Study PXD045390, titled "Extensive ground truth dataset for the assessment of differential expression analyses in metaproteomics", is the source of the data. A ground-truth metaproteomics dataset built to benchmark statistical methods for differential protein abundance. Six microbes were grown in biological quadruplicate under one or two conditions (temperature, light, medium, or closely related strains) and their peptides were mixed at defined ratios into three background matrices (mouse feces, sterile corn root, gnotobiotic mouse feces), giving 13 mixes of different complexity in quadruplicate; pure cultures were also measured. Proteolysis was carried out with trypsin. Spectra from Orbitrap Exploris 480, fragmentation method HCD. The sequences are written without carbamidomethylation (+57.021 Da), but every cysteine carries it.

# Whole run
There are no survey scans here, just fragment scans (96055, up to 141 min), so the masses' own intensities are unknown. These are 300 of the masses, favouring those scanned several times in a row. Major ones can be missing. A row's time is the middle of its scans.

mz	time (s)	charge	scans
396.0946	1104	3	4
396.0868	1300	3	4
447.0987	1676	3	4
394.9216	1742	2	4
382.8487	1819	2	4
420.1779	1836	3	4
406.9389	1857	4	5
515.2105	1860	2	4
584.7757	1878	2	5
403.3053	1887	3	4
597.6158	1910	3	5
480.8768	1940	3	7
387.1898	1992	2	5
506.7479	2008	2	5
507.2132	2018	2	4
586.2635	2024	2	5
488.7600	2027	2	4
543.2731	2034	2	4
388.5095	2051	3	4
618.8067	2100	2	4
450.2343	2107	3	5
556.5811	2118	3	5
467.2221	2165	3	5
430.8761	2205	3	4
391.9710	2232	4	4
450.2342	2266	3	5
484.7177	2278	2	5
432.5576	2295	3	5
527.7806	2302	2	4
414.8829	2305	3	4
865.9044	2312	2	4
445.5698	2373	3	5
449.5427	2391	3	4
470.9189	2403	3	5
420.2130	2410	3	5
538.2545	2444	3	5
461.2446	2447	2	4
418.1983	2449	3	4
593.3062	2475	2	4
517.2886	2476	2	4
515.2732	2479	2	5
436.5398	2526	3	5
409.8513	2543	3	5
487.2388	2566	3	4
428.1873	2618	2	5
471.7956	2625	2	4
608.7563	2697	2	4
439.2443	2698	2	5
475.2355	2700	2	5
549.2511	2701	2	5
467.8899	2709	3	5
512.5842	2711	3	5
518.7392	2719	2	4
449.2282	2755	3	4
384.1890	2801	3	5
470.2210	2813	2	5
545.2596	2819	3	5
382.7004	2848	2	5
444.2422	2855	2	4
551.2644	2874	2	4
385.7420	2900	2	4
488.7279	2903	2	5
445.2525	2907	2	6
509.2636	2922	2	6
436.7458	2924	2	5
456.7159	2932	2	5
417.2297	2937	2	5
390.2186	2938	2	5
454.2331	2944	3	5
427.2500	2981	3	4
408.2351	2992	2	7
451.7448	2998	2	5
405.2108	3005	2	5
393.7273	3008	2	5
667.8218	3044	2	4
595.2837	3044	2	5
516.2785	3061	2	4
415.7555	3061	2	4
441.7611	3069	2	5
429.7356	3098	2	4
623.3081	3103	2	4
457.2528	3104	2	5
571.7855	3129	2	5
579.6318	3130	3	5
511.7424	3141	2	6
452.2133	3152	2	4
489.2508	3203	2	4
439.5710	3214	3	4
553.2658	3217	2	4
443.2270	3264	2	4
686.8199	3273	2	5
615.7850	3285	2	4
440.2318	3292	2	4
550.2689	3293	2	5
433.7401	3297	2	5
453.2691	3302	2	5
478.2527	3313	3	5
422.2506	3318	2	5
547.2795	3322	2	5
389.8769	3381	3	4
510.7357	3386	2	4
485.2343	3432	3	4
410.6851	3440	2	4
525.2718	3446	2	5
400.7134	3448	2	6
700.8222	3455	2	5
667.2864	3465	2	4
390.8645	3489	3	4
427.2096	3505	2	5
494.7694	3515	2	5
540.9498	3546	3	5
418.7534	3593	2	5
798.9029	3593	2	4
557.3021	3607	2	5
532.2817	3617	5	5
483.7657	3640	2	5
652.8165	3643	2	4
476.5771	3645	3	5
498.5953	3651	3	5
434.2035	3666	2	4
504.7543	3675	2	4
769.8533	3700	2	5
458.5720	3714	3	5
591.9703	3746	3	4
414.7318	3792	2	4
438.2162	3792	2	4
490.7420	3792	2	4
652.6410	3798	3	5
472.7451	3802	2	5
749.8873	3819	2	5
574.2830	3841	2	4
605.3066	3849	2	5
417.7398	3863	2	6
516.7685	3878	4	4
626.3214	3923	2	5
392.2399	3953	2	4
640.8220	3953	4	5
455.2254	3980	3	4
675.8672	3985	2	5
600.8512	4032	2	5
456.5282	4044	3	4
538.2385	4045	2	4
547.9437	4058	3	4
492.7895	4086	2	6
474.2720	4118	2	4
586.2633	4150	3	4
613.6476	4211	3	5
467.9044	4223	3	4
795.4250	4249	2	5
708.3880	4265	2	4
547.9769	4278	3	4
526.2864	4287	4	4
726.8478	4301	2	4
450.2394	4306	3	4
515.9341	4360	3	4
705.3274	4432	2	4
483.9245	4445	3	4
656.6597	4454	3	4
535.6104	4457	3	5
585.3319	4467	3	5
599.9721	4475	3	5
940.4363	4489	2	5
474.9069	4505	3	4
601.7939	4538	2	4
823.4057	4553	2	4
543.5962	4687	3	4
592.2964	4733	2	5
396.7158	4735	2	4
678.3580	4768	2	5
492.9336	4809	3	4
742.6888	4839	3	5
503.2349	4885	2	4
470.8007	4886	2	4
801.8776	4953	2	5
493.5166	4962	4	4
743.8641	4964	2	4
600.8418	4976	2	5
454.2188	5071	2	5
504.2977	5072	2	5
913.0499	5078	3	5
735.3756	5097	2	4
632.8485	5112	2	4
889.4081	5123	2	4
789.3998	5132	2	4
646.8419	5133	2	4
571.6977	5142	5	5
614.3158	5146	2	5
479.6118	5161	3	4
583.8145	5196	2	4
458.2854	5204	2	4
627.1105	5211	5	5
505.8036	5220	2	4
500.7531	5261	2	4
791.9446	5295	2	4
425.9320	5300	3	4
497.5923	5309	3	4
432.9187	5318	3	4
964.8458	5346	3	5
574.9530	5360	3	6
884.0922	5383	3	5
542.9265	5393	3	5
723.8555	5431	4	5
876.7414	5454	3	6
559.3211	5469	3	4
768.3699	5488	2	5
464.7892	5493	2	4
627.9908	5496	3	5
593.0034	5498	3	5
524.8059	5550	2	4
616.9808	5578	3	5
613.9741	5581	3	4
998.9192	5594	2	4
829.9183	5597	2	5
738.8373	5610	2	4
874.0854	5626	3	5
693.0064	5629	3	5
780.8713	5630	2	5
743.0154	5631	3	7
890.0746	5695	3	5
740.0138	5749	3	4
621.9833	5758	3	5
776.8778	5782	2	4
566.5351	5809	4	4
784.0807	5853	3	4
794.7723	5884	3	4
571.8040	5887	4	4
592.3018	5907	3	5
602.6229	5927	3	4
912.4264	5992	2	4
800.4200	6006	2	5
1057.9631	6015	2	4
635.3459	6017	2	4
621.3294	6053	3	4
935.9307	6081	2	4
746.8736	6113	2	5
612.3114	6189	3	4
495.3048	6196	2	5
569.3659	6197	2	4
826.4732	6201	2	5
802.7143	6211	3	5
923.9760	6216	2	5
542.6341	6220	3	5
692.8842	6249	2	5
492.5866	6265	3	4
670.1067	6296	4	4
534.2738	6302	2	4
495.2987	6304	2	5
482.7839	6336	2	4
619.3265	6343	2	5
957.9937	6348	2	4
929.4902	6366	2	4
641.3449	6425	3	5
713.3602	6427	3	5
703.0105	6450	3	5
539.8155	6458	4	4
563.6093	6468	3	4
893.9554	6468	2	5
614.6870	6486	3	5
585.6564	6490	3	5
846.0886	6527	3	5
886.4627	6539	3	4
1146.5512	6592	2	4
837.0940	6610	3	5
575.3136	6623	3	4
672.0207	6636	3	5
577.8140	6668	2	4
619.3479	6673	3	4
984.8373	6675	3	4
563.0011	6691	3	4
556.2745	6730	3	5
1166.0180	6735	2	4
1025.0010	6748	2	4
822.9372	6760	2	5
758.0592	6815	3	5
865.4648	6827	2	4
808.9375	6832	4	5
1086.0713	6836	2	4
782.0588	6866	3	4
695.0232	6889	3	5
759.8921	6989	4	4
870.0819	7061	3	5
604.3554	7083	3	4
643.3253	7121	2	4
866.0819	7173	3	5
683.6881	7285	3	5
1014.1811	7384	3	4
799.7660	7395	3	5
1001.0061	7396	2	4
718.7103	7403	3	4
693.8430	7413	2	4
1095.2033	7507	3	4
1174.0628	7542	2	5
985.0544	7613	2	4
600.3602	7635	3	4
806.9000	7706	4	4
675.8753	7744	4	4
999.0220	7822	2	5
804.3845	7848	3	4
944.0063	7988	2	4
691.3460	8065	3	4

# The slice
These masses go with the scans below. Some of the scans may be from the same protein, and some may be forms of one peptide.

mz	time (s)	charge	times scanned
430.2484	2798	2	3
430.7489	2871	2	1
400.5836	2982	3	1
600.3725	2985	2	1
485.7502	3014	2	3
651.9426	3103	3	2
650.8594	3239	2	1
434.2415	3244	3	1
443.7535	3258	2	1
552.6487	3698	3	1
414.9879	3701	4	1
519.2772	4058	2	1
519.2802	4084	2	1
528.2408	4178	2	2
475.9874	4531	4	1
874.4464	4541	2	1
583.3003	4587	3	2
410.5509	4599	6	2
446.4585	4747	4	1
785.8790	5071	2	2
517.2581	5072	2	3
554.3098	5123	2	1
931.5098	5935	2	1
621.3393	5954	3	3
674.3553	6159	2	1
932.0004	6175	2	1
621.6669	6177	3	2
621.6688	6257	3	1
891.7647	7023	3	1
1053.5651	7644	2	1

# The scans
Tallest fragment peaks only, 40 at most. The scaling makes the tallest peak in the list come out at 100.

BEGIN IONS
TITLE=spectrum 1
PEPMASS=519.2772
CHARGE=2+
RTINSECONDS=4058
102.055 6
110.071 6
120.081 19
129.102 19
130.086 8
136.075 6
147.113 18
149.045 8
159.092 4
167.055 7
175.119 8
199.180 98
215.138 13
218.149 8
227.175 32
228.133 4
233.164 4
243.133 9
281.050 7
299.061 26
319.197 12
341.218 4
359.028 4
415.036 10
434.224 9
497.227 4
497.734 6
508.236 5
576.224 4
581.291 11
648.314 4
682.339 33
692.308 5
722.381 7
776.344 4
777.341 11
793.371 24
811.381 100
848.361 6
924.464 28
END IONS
First choice: LLETFDTAK
Estimated confidence: 99%
From: Beta-galactosidase (lacZ, Q1MBE6, Rhizobium johnstonii)
Identified fragments:
m/z 811.381: y7
m/z 199.180: a2
m/z 682.339: y6
m/z 227.175: b2
m/z 924.464: y8
m/z 793.371: y7-H2O
m/z 120.081: F immonium
m/z 129.102: y1-H2O
m/z 147.113: y1
m/z 215.138: internal-LE-CO
m/z 319.197: y3
m/z 581.291: y5
m/z 434.224: y4
m/z 243.133: internal-LE
m/z 130.086: y1-NH3
m/z 218.149: y2
m/z 102.055: E immonium

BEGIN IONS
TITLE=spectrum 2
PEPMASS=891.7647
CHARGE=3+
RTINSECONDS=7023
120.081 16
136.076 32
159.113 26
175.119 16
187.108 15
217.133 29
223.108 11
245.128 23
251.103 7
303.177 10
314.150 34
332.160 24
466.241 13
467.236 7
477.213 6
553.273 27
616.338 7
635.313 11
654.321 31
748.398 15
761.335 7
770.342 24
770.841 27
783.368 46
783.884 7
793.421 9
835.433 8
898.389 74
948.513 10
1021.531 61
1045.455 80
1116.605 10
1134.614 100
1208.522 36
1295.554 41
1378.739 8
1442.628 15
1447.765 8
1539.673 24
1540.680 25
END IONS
First choice: SVSLPHTAVELPFSYFDETSYQR
Estimated confidence: 99%
From: Beta-galactosidase (lacZ, Q1MBE6, Rhizobium johnstonii)
Identified fragments:
m/z 1134.614: b11
m/z 1045.455: y8
m/z 898.389: y7
m/z 1021.531: b10
m/z 783.368: y6
m/z 1295.554: y10
m/z 1208.522: y9
m/z 314.150: internal-PFS-H2O
m/z 136.076: Y immonium
m/z 654.321: y5
m/z 217.133: internal-PF-CO
m/z 553.273: y4
m/z 770.841: y12(2+) iso1
m/z 159.113: a2
m/z 1540.680: y12 iso1
m/z 1539.673: y12
m/z 770.342: y12(2+)
m/z 332.160: internal-PFS
m/z 245.128: internal-PF
m/z 175.119: y1
m/z 120.081: F immonium
m/z 1442.628: y11
m/z 187.108: b2
m/z 466.241: y3
m/z 635.313: internal-PHTAVE
m/z 223.108: internal-SY-CO
m/z 303.177: y2
m/z 1116.605: b11-H2O
m/z 793.421: b8
m/z 1447.765: b14-H2O
m/z 1378.739: b13
m/z 761.335: y12-H2O(2+)
m/z 616.338: b12(2+)
m/z 251.103: internal-SY

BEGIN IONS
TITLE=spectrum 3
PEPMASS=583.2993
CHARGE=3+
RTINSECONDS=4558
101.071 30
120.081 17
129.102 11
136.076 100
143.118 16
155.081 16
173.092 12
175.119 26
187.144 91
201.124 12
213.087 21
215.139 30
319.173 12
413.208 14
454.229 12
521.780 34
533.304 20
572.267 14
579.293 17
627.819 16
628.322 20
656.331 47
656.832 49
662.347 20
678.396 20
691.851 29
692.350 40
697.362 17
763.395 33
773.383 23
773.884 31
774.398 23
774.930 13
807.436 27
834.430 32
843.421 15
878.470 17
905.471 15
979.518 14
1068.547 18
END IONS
First choice: QADGTVVATAATETIGSR
Estimated confidence: 90%
From: Beta-galactosidase (lacZ, Q1MBE6, Rhizobium johnstonii)
Identified fragments:
m/z 763.395: y7
m/z 834.430: y8
m/z 101.071: a1
m/z 175.119: y1
m/z 533.304: y5
m/z 662.347: y6
m/z 843.421: b9
m/z 905.471: y9
m/z 572.267: b6
m/z 319.173: y3
Likely interfering peptide: GMTAEYLLNR (2+, m/z 584.29): y5 678.396, y6 807.436, y7 878.470, y8 979.518

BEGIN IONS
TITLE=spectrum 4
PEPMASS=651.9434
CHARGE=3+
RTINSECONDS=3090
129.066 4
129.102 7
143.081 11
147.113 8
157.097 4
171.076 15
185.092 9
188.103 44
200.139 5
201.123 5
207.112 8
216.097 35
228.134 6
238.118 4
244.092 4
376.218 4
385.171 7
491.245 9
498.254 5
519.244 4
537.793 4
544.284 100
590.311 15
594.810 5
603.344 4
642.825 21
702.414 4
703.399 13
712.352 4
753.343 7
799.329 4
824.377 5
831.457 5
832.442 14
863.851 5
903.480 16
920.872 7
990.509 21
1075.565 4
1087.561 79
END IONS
First choice: INESQDDHDFYAETNR
Estimated confidence: 90%
From: Beta-galactosidase (lacZ, Q1MBE6, Rhizobium johnstonii)
Identified fragments:
m/z 920.872: y15(2+)
m/z 228.134: b2
m/z 863.851: y14(2+)
m/z 200.139: a2
m/z 799.329: y13(2+)
Likely interfering peptide: NTPSAEIVDQTK (2+, m/z 651.83): y1 147.113, b2 216.097, y3 376.218, y4 491.245, y5 590.311, y6 703.399, y7 832.442, y8 903.480, y9 990.509, y10 1087.561

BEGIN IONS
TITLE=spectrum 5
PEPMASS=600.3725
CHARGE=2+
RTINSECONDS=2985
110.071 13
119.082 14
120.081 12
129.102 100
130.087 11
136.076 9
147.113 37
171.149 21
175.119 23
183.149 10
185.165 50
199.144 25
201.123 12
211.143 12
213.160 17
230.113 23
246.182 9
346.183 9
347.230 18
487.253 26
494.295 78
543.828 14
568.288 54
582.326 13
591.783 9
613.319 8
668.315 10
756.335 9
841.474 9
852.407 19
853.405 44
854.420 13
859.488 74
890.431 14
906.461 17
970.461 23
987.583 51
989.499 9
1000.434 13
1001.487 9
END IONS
First choice: LVKGENLVTVK
Estimated confidence: 99%
From: Beta-galactosidase (lacZ, Q1MBE6, Rhizobium johnstonii)
Identified fragments:
m/z 129.102: y1-H2O
m/z 494.295: y9(2+)
m/z 859.488: y8
m/z 987.583: y9
m/z 185.165: a2
m/z 147.113: y1
m/z 347.230: y3
m/z 213.160: b2
m/z 543.828: y10(2+)
m/z 130.087: y1-NH3
m/z 246.182: y2
m/z 841.474: y8-H2O

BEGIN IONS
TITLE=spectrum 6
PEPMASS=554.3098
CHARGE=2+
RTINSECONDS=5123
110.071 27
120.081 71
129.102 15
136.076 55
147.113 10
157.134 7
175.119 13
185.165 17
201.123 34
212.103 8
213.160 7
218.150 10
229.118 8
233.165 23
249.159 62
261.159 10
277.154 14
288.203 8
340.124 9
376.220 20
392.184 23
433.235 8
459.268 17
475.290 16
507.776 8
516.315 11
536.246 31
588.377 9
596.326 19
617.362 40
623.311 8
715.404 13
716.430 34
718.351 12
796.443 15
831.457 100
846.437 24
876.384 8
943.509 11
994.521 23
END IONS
First choice: LYDVTVELR
Estimated confidence: 45%
Next best: LYDVTVEIR (45%)
From: Beta-galactosidase (lacZ, Q1MBE6, Rhizobium johnstonii)
Identified fragments (first sequence):
m/z 831.457: y7
m/z 249.159: a2
m/z 136.076: Y immonium
m/z 617.362: y5
m/z 201.123: internal-VT
m/z 716.430: y6
m/z 392.184: b3
m/z 994.521: y8
m/z 277.154: b2
m/z 175.119: y1
m/z 516.315: y4
m/z 288.203: y2
m/z 229.118: internal-VE
Likely interfering peptide: DSHPVPADGPNLAFSLHGINR (4+, m/z 554.28): b3 340.124, y4 459.268, b5 536.246, y5 596.326, y7 796.443, b9 876.384, y8 943.509

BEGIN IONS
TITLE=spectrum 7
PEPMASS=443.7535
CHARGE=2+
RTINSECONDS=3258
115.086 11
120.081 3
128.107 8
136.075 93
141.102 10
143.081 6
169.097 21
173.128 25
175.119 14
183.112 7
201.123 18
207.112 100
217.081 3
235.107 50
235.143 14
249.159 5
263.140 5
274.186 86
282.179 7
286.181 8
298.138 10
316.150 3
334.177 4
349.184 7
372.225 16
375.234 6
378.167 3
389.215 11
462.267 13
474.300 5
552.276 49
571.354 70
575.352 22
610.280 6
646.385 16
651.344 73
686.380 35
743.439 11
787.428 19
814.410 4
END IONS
First choice: VTDPVSIR
Estimated confidence: 99%
From: Beta-galactosidase (lacZ, Q1MBE6, Rhizobium johnstonii)
Identified fragments:
m/z 571.354: y5
m/z 686.380: y6
m/z 173.128: a2
m/z 787.428: y7
m/z 201.123: b2
m/z 175.119: y1
m/z 298.138: b3-H2O
m/z 286.181: y5(2+)
m/z 183.112: b2-H2O
m/z 375.234: y3
m/z 474.300: y4
m/z 316.150: b3
Likely interfering peptide: AYVYDVR (2+, m/z 443.23): b2 235.107, y2 274.186, b3 334.177, y3 389.215, y4 552.276, y5 651.344, y6 814.410

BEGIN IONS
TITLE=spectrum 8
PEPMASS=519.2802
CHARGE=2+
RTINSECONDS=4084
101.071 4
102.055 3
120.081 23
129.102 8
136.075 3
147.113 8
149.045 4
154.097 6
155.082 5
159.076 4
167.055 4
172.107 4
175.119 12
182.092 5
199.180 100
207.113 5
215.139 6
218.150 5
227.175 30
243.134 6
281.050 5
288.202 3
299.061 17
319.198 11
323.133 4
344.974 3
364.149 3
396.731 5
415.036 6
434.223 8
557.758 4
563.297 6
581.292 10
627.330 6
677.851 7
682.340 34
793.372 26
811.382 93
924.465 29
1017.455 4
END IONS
Same precursor as scan 1 and at about the same time. The peaks in common include scan 1's y1, y2, y3, y4, y5, y6, y7 and y8.
First choice: LLETFDTAK
Estimated confidence: 99%
From: Beta-galactosidase (lacZ, Q1MBE6, Rhizobium johnstonii)
Identified fragments:
m/z 199.180: a2
m/z 811.382: y7
m/z 682.340: y6
m/z 227.175: b2
m/z 924.465: y8
m/z 793.372: y7-H2O
m/z 120.081: F immonium
m/z 319.198: y3
m/z 581.292: y5
m/z 129.102: y1-H2O
m/z 147.113: y1
m/z 434.223: y4
m/z 243.134: internal-LE
m/z 215.139: internal-LE-CO
m/z 218.150: y2
m/z 102.055: E immonium
m/z 364.149: internal-TFD

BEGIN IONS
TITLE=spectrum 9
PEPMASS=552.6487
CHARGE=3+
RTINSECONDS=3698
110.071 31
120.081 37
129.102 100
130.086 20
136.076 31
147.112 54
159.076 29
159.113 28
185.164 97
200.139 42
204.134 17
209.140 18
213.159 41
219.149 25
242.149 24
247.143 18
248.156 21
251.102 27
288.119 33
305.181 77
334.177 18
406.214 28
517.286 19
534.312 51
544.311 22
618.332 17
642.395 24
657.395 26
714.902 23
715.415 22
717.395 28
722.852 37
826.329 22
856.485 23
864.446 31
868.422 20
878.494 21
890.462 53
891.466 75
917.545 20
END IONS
First choice: NLKIETTDVLRPEK
Estimated confidence: 90%
From: Beta-galactosidase (lacZ, Q1MBE6, Rhizobium johnstonii)
Identified fragments:
m/z 129.102: y1-H2O
m/z 147.112: y1
m/z 200.139: a2
m/z 642.395: y5
m/z 714.902: y12(2+)
m/z 856.485: y7
m/z 130.086: y1-NH3
Likely interfering peptide: SVFIIGPDKK (2+, m/z 552.32): b3 334.177, y5 544.311, y6 657.395, y8 917.545

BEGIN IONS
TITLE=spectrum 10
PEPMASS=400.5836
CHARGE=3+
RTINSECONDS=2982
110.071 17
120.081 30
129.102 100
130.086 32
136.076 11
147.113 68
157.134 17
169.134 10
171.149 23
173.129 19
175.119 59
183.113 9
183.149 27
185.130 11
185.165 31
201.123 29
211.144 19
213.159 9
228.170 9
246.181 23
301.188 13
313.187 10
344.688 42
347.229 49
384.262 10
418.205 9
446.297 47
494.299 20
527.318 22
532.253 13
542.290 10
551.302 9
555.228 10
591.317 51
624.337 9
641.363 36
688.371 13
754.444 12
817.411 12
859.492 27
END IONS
The same neutral mass as scan 5, in a different charge state and at about the same time. Shared peaks include that scan's b2, y1, y2, y3, y8 and y9(2+).
First choice: LVKGENLVTVK
Estimated confidence: 99%
From: Beta-galactosidase (lacZ, Q1MBE6, Rhizobium johnstonii)
Identified fragments:
m/z 129.102: y1-H2O
m/z 147.113: y1
m/z 347.229: y3
m/z 446.297: y4
m/z 641.363: b6
m/z 130.086: y1-NH3
m/z 185.165: a2
m/z 859.492: y8
m/z 246.181: y2
m/z 527.318: b5
m/z 494.299: y9(2+)
m/z 754.444: b7
m/z 624.337: b6-NH3
m/z 213.159: b2
m/z 228.170: y2-H2O

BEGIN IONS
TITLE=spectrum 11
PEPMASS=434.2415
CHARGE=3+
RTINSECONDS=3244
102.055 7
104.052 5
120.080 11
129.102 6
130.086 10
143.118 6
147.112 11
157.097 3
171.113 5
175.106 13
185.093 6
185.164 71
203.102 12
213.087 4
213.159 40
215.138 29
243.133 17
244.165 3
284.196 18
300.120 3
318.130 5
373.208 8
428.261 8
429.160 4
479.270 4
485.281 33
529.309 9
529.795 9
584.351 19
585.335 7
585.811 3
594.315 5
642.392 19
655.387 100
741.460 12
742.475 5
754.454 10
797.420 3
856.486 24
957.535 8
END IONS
Relative to scan 9, this peptide measures about 355.22 Da lighter. The peaks in common include scan 9's y1, y5 and y7.
First choice: IETTDVLRPEK
Estimated confidence: 99%
From: Beta-galactosidase (lacZ, Q1MBE6, Rhizobium johnstonii)
Identified fragments:
m/z 215.138: a2
m/z 856.486: y7
m/z 642.392: y5
m/z 243.133: b2
m/z 741.460: y6
m/z 147.112: y1
m/z 130.086: y1-NH3
m/z 529.795: y9(2+)
m/z 529.309: y4
m/z 957.535: y8
m/z 373.208: y3
m/z 102.055: E immonium
m/z 129.102: y1-H2O
m/z 318.130: internal-TTD
m/z 594.315: y10(2+)
m/z 479.270: y8(2+)
m/z 300.120: internal-TTD-H2O

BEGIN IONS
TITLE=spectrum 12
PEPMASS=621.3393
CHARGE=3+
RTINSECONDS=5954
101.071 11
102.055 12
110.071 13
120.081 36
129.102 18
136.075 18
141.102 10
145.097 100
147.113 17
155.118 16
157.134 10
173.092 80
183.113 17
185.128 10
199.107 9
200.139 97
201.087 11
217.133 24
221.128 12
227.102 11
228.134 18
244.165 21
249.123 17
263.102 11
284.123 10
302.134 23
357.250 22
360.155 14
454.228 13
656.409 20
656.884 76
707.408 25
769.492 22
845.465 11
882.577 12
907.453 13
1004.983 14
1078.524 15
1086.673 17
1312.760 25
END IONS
First choice: TAEFTPEGFLLNGKPLK
Estimated confidence: 99%
From: Beta-galactosidase (lacZ, Q1MBE6, Rhizobium johnstonii)
Identified fragments:
m/z 145.097: a2
m/z 200.139: internal-LN-CO
m/z 173.092: b2
m/z 656.884: y12(2+)
m/z 120.081: F immonium
m/z 1312.760: y12
m/z 707.408: y13(2+)
m/z 302.134: b3
m/z 769.492: y7
m/z 357.250: y3
m/z 656.409: y6
m/z 228.134: internal-LN
m/z 129.102: y1-H2O
m/z 1086.673: y10
m/z 249.123: internal-FT
m/z 147.113: y1
m/z 102.055: E immonium
m/z 882.577: y8
m/z 221.128: internal-FT-CO
m/z 227.102: internal-PE
m/z 201.087: internal-AE
m/z 845.465: y15(2+)
m/z 284.123: b3-H2O
m/z 199.107: internal-TP

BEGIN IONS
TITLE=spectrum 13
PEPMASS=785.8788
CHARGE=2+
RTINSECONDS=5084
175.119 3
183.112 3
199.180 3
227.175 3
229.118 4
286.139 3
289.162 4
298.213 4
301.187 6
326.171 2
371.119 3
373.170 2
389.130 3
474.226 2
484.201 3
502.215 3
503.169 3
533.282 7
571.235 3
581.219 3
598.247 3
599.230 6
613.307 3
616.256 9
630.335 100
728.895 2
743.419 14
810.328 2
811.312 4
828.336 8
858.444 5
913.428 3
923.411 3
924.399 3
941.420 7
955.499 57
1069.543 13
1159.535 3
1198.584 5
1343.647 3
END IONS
First choice: IDGSENPDIPPFGGR
Estimated confidence: 99%
From: Beta-galactosidase (lacZ, Q1MBE6, Rhizobium johnstonii)
Identified fragments:
m/z 630.335: y6
m/z 955.499: y9
m/z 743.419: y7
m/z 1069.543: y10
m/z 616.256: b6
m/z 828.336: b8
m/z 941.420: b9
m/z 533.282: y5
m/z 599.230: b6-NH3
m/z 858.444: y8
m/z 1198.584: y11
m/z 289.162: y3
m/z 811.312: b8-NH3
m/z 229.118: b2
m/z 175.119: y1
m/z 484.201: b5-H2O
m/z 389.130: internal-DGSE
m/z 924.399: b9-NH3
m/z 286.139: b3
m/z 923.411: b9-H2O
m/z 613.307: y6-NH3
m/z 502.215: b5
m/z 598.247: b6-H2O
m/z 913.428: a9
m/z 810.328: b8-H2O
m/z 373.170: b4
m/z 326.171: internal-PDI

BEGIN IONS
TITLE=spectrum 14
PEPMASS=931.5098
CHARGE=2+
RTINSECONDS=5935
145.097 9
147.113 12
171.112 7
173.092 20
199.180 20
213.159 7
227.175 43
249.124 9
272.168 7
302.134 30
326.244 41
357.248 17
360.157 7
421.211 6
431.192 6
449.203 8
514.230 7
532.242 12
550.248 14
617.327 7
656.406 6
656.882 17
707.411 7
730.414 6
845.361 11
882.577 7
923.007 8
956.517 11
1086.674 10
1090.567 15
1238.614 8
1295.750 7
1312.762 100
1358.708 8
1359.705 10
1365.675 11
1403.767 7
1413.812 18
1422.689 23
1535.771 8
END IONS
The same neutral mass as scan 12, at another charge and at about the same time. Recurring here: that scan's y1, y3, y6, y8, y10, y12, y12(2+) and y13(2+).
First choice: TAEFTPEGFLLNGKPLK
Estimated confidence: 99%
From: Beta-galactosidase (lacZ, Q1MBE6, Rhizobium johnstonii)
Identified fragments:
m/z 1312.762: y12
m/z 227.175: internal-LL
m/z 302.134: b3
m/z 173.092: b2
m/z 199.180: internal-LL-CO
m/z 1413.812: y13
m/z 656.882: y12(2+)
m/z 357.248: y3
m/z 550.248: b5
m/z 532.242: b5-H2O
m/z 147.113: y1
m/z 1086.674: y10
m/z 145.097: a2
m/z 249.124: internal-FT
m/z 449.203: b4
m/z 1295.750: y12-NH3
m/z 707.411: y13(2+)
m/z 882.577: y8
m/z 656.406: y6
m/z 431.192: b4-H2O

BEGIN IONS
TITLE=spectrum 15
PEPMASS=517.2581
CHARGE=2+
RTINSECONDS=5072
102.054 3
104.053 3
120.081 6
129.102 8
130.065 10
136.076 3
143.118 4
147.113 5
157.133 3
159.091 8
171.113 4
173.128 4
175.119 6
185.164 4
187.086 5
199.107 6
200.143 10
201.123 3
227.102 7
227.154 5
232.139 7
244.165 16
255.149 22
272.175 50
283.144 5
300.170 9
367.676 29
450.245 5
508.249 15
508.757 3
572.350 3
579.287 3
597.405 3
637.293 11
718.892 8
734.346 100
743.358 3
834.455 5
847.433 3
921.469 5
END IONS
First choice: WLPEFEGR
Estimated confidence: 99%
From: Beta-galactosidase (lacZ, Q1MBE6, Rhizobium johnstonii)
Identified fragments:
m/z 734.346: y6
m/z 272.175: a2
m/z 367.676: y6(2+)
m/z 508.249: y4
m/z 637.293: y5
m/z 300.170: b2
m/z 159.091: W immonium
m/z 227.102: internal-PE
m/z 232.139: y2
m/z 199.107: internal-PE-CO
m/z 175.119: y1
m/z 120.081: F immonium
m/z 847.433: y7
m/z 102.054: E immonium

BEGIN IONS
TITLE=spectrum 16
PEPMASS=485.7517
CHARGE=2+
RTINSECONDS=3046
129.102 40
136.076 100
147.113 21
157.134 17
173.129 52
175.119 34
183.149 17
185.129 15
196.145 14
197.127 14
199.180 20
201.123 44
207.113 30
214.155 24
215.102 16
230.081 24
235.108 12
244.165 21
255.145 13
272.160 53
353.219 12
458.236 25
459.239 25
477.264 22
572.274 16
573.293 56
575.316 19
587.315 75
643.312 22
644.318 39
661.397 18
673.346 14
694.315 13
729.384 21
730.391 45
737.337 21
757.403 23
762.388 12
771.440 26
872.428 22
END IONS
First choice: VDIANPEGR
Estimated confidence: 90%
From: Beta-galactosidase (lacZ, Q1MBE6, Rhizobium johnstonii)
Identified fragments:
m/z 175.119: y1
m/z 458.236: y4
m/z 643.312: y6
m/z 215.102: b2
m/z 572.274: y5

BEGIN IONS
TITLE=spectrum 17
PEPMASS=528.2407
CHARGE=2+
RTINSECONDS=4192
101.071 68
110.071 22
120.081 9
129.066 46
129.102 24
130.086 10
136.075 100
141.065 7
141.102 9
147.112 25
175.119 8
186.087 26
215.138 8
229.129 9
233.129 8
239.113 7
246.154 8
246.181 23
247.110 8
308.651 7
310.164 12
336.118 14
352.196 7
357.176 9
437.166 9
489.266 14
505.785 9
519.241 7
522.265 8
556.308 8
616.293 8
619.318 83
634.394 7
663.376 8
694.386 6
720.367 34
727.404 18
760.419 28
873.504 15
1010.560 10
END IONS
First choice: DGYTPFEAR
Estimated confidence: 99%
From: Beta-galactosidase (lacZ, Q1MBE6, Rhizobium johnstonii)
Identified fragments:
m/z 136.075: Y immonium
m/z 619.318: y5
m/z 720.367: y6
m/z 336.118: b3
m/z 310.164: y5(2+)
m/z 120.081: F immonium
m/z 437.166: b4
m/z 229.129: y2-NH3
m/z 522.265: y4
m/z 175.119: y1
m/z 246.154: y2
m/z 519.241: precursor-H2O(2+)
Likely interfering peptide: GAGATLTHISAIGADVK (3+, m/z 527.96): b2 129.066, y1 147.112, b3 186.087, y2 246.181, y5 489.266, y8 760.419, y9 873.504, y10 1010.560

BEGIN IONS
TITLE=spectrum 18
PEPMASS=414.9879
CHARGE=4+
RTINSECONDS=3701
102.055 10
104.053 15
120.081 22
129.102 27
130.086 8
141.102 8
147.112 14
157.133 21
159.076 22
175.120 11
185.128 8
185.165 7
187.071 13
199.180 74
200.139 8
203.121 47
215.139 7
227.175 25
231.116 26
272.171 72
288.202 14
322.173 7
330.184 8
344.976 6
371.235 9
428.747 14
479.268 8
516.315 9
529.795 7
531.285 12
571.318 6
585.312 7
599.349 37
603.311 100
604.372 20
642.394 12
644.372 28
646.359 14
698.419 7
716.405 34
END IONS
First choice: NLKIETTDVLRPEK selected as M+1
Estimated confidence: 80%
Next best: N[Deamidated]LKIETTDVLRPEK (10%)
From: Beta-galactosidase (lacZ, Q1MBE6, Rhizobium johnstonii)
Identified fragments (first sequence):
m/z 129.102: y1-H2O
m/z 428.747: y7(2+)
m/z 147.112: y1
m/z 642.394: y5
m/z 102.055: E immonium
m/z 371.235: y6(2+)
m/z 200.139: a2
m/z 130.086: y1-NH3
m/z 479.268: y8(2+)
m/z 585.312: y10-H2O(2+)
m/z 529.795: y9(2+)

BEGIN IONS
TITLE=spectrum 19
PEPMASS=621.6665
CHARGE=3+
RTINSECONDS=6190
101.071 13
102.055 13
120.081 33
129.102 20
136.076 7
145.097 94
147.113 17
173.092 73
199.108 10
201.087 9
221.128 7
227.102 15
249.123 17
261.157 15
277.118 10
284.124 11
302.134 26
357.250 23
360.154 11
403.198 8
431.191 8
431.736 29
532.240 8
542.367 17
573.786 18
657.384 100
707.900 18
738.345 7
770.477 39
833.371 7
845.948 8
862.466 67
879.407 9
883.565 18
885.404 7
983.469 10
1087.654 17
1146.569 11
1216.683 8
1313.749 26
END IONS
Relative to scan 14, the neutral mass is about 0.97 Da heavier. Recurring here: scan 14's b2, b3, y1 and y3. Shifted by that mass, divided by the ion's charge: scan 14's y8 to 883.565, y10 to 1087.654, y12 to 1313.749, y13(2+) to 707.900.
First choice: TAEFTPEGFLLN[Deamidated]GKPLK
Estimated confidence: 95%
From: Beta-galactosidase (lacZ, Q1MBE6, Rhizobium johnstonii)
Identified fragments:
m/z 145.097: a2
m/z 173.092: b2
m/z 770.477: y7
m/z 120.081: F immonium
m/z 302.134: b3
m/z 1313.749: y12
m/z 357.250: y3
m/z 129.102: y1-H2O
m/z 883.565: y8
m/z 707.900: y13(2+)
m/z 542.367: y5
m/z 1087.654: y10
m/z 147.113: y1
m/z 249.123: internal-FT
m/z 227.102: internal-PE
m/z 102.055: E immonium
m/z 284.124: b3-H2O
m/z 277.118: internal-EF
m/z 199.108: internal-TP
m/z 201.087: internal-AE
m/z 532.240: b5-H2O
m/z 1216.683: y11
m/z 431.191: b4-H2O
m/z 845.948: y15(2+)
m/z 833.371: b8
m/z 221.128: internal-FT-CO

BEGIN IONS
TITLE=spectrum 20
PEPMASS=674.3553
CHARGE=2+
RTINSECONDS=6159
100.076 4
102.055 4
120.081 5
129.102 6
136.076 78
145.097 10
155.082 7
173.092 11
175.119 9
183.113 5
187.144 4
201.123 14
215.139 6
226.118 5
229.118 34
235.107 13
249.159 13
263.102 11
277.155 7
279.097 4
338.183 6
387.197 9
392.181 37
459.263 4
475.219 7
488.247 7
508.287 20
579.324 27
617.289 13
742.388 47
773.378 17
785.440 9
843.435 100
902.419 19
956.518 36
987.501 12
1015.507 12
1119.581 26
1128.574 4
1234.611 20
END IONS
First choice: IDYLTYAGIYR
Estimated confidence: 90%
From: Beta-galactosidase (lacZ, Q1MBE6, Rhizobium johnstonii)
Identified fragments:
m/z 843.435: y7
m/z 136.076: Y immonium
m/z 742.388: y6
m/z 392.181: b3
m/z 956.518: y8
m/z 229.118: b2
m/z 579.324: y5
m/z 1119.581: y9
m/z 508.287: y4
m/z 1234.611: y10
m/z 201.123: a2
m/z 249.159: internal-YL-CO
m/z 235.107: internal-YA
m/z 175.119: y1
m/z 277.155: internal-YL
m/z 215.139: internal-LT
m/z 338.183: y2
m/z 279.097: internal-DY
m/z 187.144: internal-LT-CO

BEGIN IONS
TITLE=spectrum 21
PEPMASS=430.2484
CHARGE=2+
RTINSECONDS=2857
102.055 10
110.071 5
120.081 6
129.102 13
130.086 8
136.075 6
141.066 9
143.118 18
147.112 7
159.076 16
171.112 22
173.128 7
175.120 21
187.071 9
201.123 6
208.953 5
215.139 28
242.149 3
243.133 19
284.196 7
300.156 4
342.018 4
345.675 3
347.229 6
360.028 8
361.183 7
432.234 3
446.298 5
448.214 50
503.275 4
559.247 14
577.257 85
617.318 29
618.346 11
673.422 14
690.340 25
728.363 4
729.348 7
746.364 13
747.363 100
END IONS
Compared with scan 10, the neutral mass is about 340.25 Da lighter. Recurring here: scan 10's y1, y3 and y4. Moved by the same mass: that scan's b5 to 187.071 (b2 here).
First choice: GENLVTVK
Estimated confidence: 90%
From: Beta-galactosidase (lacZ, Q1MBE6, Rhizobium johnstonii)
Identified fragments:
m/z 215.139: y4-NH3(2+)
m/z 159.076: a2
m/z 673.422: y6
m/z 129.102: y1-H2O
m/z 102.055: E immonium
m/z 187.071: b2
m/z 130.086: y1-NH3
m/z 147.112: y1
m/z 347.229: y3
m/z 446.298: y4
Likely interfering peptide: LGIESADR (2+, m/z 430.73): b2 171.112, y1 175.120, b3 284.196, y3 361.183, y4 448.214, y5 577.257, y6 690.340, y7 747.363

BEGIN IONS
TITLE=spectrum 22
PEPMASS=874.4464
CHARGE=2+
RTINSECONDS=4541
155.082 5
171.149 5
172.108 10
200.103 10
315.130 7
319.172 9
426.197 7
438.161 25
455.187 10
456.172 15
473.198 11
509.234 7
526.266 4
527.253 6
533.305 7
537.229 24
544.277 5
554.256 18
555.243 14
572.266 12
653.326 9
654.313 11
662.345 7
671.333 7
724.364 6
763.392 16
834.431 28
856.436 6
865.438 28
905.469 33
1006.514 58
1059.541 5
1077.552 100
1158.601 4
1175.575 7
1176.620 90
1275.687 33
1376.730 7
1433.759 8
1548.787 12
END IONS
The same neutral mass as scan 3, at another charge and at about the same time. Recurring here: scan 3's b6, y3, y5, y6, y7, y8 and y9.
First choice: QADGTVVATAATETIGSR
Estimated confidence: 99%
From: Beta-galactosidase (lacZ, Q1MBE6, Rhizobium johnstonii)
Identified fragments:
m/z 1077.552: y11
m/z 1176.620: y12
m/z 1006.514: y10
m/z 905.469: y9
m/z 1275.687: y13
m/z 834.431: y8
m/z 865.438: precursor-H2O(2+)
m/z 554.256: b6-H2O
m/z 763.392: y7
m/z 456.172: b5-NH3
m/z 555.243: b6-NH3
m/z 1548.787: y16
m/z 572.266: b6
m/z 654.313: b7-NH3
m/z 473.198: b5
m/z 200.103: b2
m/z 455.187: b5-H2O
m/z 172.108: a2
m/z 319.172: y3
m/z 653.326: b7-H2O
m/z 1433.759: y15
m/z 533.305: y5
m/z 662.345: y6
m/z 671.333: b7
m/z 1376.730: y14
m/z 315.130: b3
m/z 724.364: b8-H2O
m/z 1059.541: y11-H2O
m/z 1158.601: y12-H2O

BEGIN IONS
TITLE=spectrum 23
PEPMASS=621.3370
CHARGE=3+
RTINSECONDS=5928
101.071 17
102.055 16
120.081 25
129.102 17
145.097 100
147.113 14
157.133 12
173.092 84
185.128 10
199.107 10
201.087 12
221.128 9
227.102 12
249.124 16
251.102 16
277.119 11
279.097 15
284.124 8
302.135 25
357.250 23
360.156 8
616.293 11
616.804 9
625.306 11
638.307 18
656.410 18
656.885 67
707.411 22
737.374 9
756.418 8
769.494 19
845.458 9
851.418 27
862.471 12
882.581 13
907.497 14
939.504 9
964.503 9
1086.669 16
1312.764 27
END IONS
Same precursor as scan 12 and at about the same time. Shared peaks include that scan's y6, y7, y8, y10, y12, y12(2+), y13(2+) and y15(2+).
First choice: TAEFTPEGFLLNGKPLK
Estimated confidence: 99%
From: Beta-galactosidase (lacZ, Q1MBE6, Rhizobium johnstonii)
Identified fragments:
m/z 145.097: a2
m/z 173.092: b2
m/z 656.885: y12(2+)
m/z 1312.764: y12
m/z 120.081: F immonium
m/z 302.135: b3
m/z 357.250: y3
m/z 707.411: y13(2+)
m/z 769.494: y7
m/z 656.410: y6
m/z 129.102: y1-H2O
m/z 249.124: internal-FT
m/z 1086.669: y10
m/z 102.055: E immonium
m/z 147.113: y1
m/z 882.581: y8
m/z 227.102: internal-PE
m/z 201.087: internal-AE
m/z 277.119: internal-EF
m/z 199.107: internal-TP
m/z 845.458: y15(2+)
m/z 221.128: internal-FT-CO
m/z 284.124: b3-H2O
Likely interfering peptide: DYINVVCGFR (2+, m/z 621.80): b2 279.097, y5 638.307, y6 737.374, y7 851.418, y8 964.503

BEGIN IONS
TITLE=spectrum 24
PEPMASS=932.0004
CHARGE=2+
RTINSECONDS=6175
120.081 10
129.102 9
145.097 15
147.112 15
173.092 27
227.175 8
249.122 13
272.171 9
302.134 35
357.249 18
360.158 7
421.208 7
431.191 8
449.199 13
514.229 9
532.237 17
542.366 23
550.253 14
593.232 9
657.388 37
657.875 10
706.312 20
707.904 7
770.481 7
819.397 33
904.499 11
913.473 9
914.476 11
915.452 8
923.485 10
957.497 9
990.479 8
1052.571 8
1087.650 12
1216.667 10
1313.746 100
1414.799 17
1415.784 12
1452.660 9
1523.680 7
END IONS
The same neutral mass as scan 19, in a different charge state and at about the same time. Recurring here: scan 19's b3, y1, y3, y5, y7, y10, y12 and y13(2+).
First choice: TAEFTPEGFLLN[Deamidated]GKPLK
Estimated confidence: 99%
From: Beta-galactosidase (lacZ, Q1MBE6, Rhizobium johnstonii)
Identified fragments:
m/z 1313.746: y12
m/z 657.388: y6
m/z 302.134: b3
m/z 173.092: b2
m/z 542.366: y5
m/z 357.249: y3
m/z 1414.799: y13
m/z 532.237: b5-H2O
m/z 147.112: y1
m/z 145.097: a2
m/z 550.253: b5
m/z 249.122: internal-FT
m/z 449.199: b4
m/z 1087.650: y10
m/z 923.485: precursor-NH3(2+)
m/z 120.081: F immonium
m/z 129.102: y1-H2O
m/z 431.191: b4-H2O
m/z 227.175: internal-LL
m/z 770.481: y7
m/z 707.904: y13(2+)
m/z 421.208: a4

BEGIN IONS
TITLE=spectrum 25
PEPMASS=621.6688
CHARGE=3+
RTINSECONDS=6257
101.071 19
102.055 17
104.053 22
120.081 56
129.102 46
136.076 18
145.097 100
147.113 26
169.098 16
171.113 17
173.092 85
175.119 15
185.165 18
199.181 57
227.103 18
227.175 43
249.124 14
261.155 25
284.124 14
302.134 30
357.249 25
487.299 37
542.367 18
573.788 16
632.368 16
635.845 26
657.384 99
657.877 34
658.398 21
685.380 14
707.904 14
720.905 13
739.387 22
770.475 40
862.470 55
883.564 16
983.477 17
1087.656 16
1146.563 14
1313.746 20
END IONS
The same neutral mass as scan 24, in a different charge state. The peaks in common include scan 24's b3, y1, y3, y5, y7, y10, y12 and y13(2+).
First choice: TAEFTPEGFLLN[Deamidated]GKPLK
Estimated confidence: 98%
From: Beta-galactosidase (lacZ, Q1MBE6, Rhizobium johnstonii)
Identified fragments:
m/z 145.097: a2
m/z 173.092: b2
m/z 199.181: internal-LL-CO
m/z 120.081: F immonium
m/z 129.102: y1-H2O
m/z 227.175: internal-LL
m/z 770.475: y7
m/z 302.134: b3
m/z 147.113: y1
m/z 357.249: y3
m/z 1313.746: y12
m/z 542.367: y5
m/z 227.103: internal-PE
m/z 102.055: E immonium
m/z 1087.656: y10
m/z 883.564: y8
m/z 284.124: b3-H2O
m/z 249.124: internal-FT
m/z 707.904: y13(2+)

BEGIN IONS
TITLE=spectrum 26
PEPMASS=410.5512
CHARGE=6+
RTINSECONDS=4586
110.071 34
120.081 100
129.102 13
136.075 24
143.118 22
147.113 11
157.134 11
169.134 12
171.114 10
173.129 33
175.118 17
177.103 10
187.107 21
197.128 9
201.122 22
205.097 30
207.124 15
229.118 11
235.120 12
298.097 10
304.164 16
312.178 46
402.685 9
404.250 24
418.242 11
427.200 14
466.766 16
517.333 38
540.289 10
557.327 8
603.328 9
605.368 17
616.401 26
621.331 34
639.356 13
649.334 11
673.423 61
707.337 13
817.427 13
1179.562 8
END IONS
First choice: IGPDRENYPHLPHPPVVLDHR
Estimated confidence: 90%
From: Beta-galactosidase (lacZ, Q1MBE6, Rhizobium johnstonii)
Identified fragments:
m/z 312.178: y2
m/z 110.071: H immonium
m/z 205.097: y3-H2O(2+)
m/z 136.075: Y immonium
m/z 143.118: a2
m/z 175.118: y1
m/z 466.766: y8(2+)
m/z 427.200: y3
m/z 639.356: y5
m/z 418.242: y7(2+)
m/z 171.114: b2
m/z 540.289: y4
m/z 1179.562: b10
Likely interfering peptide: FGVIGLSK (2+, m/z 410.75): y1 147.113, b3 304.164, y4 404.250, y5 517.333, y6 616.401, y7 673.423

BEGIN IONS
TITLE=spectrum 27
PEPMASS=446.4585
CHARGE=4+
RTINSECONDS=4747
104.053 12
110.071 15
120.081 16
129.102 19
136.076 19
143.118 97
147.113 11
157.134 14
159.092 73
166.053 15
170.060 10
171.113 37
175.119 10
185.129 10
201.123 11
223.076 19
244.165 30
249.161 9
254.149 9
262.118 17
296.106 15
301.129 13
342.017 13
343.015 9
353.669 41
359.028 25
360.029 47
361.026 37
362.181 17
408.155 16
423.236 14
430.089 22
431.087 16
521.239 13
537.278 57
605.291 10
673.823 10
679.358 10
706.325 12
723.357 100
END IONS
First choice: ICYHGVMDMFREPK
Estimated confidence: 90%
From: Beta-galactosidase (lacZ, Q1MBE6, Rhizobium johnstonii)
Identified fragments:
m/z 244.165: y2
m/z 129.102: y1-H2O
m/z 136.076: Y immonium
m/z 120.081: F immonium
m/z 110.071: H immonium
m/z 104.053: M immonium
m/z 147.113: y1
m/z 673.823: y11(2+)
m/z 605.291: y10(2+)

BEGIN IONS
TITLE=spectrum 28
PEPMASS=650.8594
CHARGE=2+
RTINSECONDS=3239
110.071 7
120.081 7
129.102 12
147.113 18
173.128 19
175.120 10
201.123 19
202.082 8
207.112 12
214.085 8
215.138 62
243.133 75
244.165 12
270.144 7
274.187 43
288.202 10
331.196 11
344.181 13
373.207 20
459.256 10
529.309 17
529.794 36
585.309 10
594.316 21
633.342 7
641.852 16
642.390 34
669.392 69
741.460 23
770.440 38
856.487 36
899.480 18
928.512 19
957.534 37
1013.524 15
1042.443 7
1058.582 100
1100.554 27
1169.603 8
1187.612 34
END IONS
The same neutral mass as scan 11, at another charge and at about the same time. The peaks in common include scan 11's y3, y4, y5, y6, y7, y8, y9(2+) and y10(2+).
First choice: IETTDVLRPEK
Estimated confidence: 99%
From: Beta-galactosidase (lacZ, Q1MBE6, Rhizobium johnstonii)
Identified fragments:
m/z 1058.582: y9
m/z 243.133: b2
m/z 215.138: a2
m/z 957.534: y8
m/z 529.794: y9(2+)
m/z 856.487: y7
m/z 642.390: y5
m/z 741.460: y6
m/z 594.316: y10(2+)
m/z 373.207: y3
m/z 928.512: b8
m/z 147.113: y1
m/z 529.309: y4
m/z 641.852: precursor-H2O(2+)
m/z 344.181: b3
m/z 129.102: y1-H2O
m/z 585.309: y10-H2O(2+)
Likely interfering peptide: LSSNETPLGASPK (2+, m/z 650.83): b2 201.123, y2 244.165, y3 331.196, y5 459.256, y7 669.392, y8 770.440, y9 899.480, y10 1013.524, y11 1100.554

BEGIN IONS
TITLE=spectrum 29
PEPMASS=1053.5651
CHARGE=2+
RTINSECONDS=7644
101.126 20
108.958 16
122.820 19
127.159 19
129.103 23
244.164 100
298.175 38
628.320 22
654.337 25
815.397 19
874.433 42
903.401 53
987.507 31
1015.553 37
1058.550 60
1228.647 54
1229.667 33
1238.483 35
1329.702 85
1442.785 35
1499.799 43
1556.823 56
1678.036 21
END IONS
First choice: TTLSFGGLTGIALWDITDPK
Estimated confidence: 90%
From: Beta-galactosidase (lacZ, Q1MBE6, Rhizobium johnstonii)
Identified fragments:
m/z 244.164: y2
m/z 1329.702: y12
m/z 1058.550: y9
m/z 1556.823: y15
m/z 1228.647: y11
m/z 1499.799: y14
m/z 874.433: y7
m/z 298.175: b3-H2O
m/z 1442.785: y13
m/z 987.507: y8
m/z 129.103: y1-H2O

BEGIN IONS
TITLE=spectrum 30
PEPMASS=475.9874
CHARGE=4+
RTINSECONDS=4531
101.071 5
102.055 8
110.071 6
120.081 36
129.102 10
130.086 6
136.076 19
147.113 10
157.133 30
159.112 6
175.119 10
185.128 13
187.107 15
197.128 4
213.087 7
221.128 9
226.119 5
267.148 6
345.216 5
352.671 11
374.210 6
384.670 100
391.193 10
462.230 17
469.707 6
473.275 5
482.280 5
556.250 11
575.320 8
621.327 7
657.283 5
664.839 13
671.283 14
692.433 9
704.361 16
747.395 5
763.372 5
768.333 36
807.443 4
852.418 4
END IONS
First choice: VPYLITEFN[Deamidated]GHM[Oxidation]HPTK
Estimated confidence: 55%
Next best: something unlisted (45%)
From: Beta-galactosidase (lacZ, Q1MBE6, Rhizobium johnstonii), if the peptide is right
Identified fragments:
m/z 120.081: F immonium
m/z 136.076: Y immonium
m/z 147.113: y1
m/z 129.102: y1-H2O
m/z 102.055: E immonium
m/z 110.071: H immonium
m/z 374.210: internal-PYL
m/z 469.707: y8(2+)
m/z 130.086: y1-NH3
m/z 482.280: y4
m/z 473.275: b4
m/z 345.216: y3
m/z 197.128: b2

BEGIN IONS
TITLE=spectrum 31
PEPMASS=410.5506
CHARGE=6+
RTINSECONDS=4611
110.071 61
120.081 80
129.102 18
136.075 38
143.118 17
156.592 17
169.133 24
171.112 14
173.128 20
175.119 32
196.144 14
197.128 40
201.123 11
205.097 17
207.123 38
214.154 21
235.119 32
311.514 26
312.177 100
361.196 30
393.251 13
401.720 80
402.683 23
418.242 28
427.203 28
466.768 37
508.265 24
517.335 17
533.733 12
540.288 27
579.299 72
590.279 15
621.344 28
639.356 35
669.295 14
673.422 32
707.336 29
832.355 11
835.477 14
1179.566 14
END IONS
Same precursor as scan 26 and at about the same time. The peaks in common include that scan's b2, y1, y2, y3, y4, y5, y7(2+) and y8(2+).
First choice: IGPDRENYPHLPHPPVVLDHR
Estimated confidence: 90%
From: Beta-galactosidase (lacZ, Q1MBE6, Rhizobium johnstonii)
Identified fragments:
m/z 312.177: y2
m/z 110.071: H immonium
m/z 197.128: internal-PV
m/z 207.123: internal-PH-CO
m/z 136.075: Y immonium
m/z 466.768: y8(2+)
m/z 639.356: y5
m/z 175.119: y1
m/z 235.119: internal-PH
m/z 427.203: y3
m/z 621.344: y5-H2O
m/z 418.242: y7(2+)
m/z 540.288: y4
m/z 311.514: y8(3+)
m/z 169.133: internal-PV-CO
m/z 143.118: a2
m/z 156.592: y2(2+)
m/z 590.279: b10(2+)
m/z 835.477: y7
m/z 171.112: b2
m/z 393.251: internal-PPVV

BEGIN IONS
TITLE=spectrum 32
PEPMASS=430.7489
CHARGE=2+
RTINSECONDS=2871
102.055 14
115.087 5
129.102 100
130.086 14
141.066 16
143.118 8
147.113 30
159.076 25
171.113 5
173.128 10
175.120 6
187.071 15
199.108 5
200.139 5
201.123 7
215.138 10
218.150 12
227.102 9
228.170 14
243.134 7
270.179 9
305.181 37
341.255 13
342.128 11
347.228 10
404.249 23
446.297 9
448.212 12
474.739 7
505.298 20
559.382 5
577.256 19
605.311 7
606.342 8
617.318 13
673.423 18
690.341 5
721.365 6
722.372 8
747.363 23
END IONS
First choice: GENLVTVK selected as M+1
Estimated confidence: 99%
From: Beta-galactosidase (lacZ, Q1MBE6, Rhizobium johnstonii)
Identified fragments:
m/z 129.102: y1-H2O
m/z 147.113: y1
m/z 159.076: a2
m/z 673.423: y6
m/z 187.071: b2
m/z 228.170: y2-H2O
m/z 130.086: y1-NH3
m/z 102.055: E immonium
m/z 347.228: y3
m/z 215.138: y4-NH3(2+)
m/z 446.297: y4
m/z 559.382: y5

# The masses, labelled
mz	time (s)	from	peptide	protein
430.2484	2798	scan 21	GENLVTVK	lacZ
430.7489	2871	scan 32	GENLVTVK selected as M+1	lacZ
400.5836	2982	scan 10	LVKGENLVTVK	lacZ
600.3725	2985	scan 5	LVKGENLVTVK	lacZ
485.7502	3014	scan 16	VDIANPEGR	lacZ
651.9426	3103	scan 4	INESQDDHDFYAETNR	lacZ
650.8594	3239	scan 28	IETTDVLRPEK	lacZ
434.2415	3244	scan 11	IETTDVLRPEK	lacZ
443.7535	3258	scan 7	VTDPVSIR	lacZ
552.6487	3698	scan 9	NLKIETTDVLRPEK	lacZ
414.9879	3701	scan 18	NLKIETTDVLRPEK selected as M+1 (uncertain)	lacZ
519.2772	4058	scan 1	LLETFDTAK	lacZ
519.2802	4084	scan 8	LLETFDTAK	lacZ
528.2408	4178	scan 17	DGYTPFEAR	lacZ
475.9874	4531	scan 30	VPYLITEFN[Deamidated]GHM[Oxidation]HPTK (uncertain)	lacZ, if the peptide is right
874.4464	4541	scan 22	QADGTVVATAATETIGSR	lacZ
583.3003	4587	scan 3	QADGTVVATAATETIGSR	lacZ
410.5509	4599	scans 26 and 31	IGPDRENYPHLPHPPVVLDHR	lacZ
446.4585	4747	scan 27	ICYHGVMDMFREPK	lacZ
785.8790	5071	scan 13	IDGSENPDIPPFGGR	lacZ
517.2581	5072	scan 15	WLPEFEGR	lacZ
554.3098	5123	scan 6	LYDVTVELR (I or L uncertain)	lacZ
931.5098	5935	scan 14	TAEFTPEGFLLNGKPLK	lacZ
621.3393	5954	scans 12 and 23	TAEFTPEGFLLNGKPLK	lacZ
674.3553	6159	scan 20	IDYLTYAGIYR	lacZ
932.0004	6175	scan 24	TAEFTPEGFLLN[Deamidated]GKPLK	lacZ
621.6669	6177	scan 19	TAEFTPEGFLLN[Deamidated]GKPLK	lacZ
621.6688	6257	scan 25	TAEFTPEGFLLN[Deamidated]GKPLK	lacZ
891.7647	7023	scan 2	SVSLPHTAVELPFSYFDETSYQR	lacZ
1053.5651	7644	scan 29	TTLSFGGLTGIALWDITDPK	lacZ

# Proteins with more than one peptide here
- Scans 1, 2, 3, 4, 5, 6, 7, 8, 9, 10, 11, 12, 13, 14, 15, 16, 17, 18, 19, 20, 21, 22, 23, 24, 25, 26, 27, 28, 29, 31 and 32: 19 peptides of Beta-galactosidase (lacZ, Q1MBE6, Rhizobium johnstonii). These scans cover residues 21-52, 62-69, 96-104, 109-145, 151-172, 178-186, 198-244, 260-276, 379-394, 522-535 and 592-612 of its 747 residues. Scan 30 may belong here too.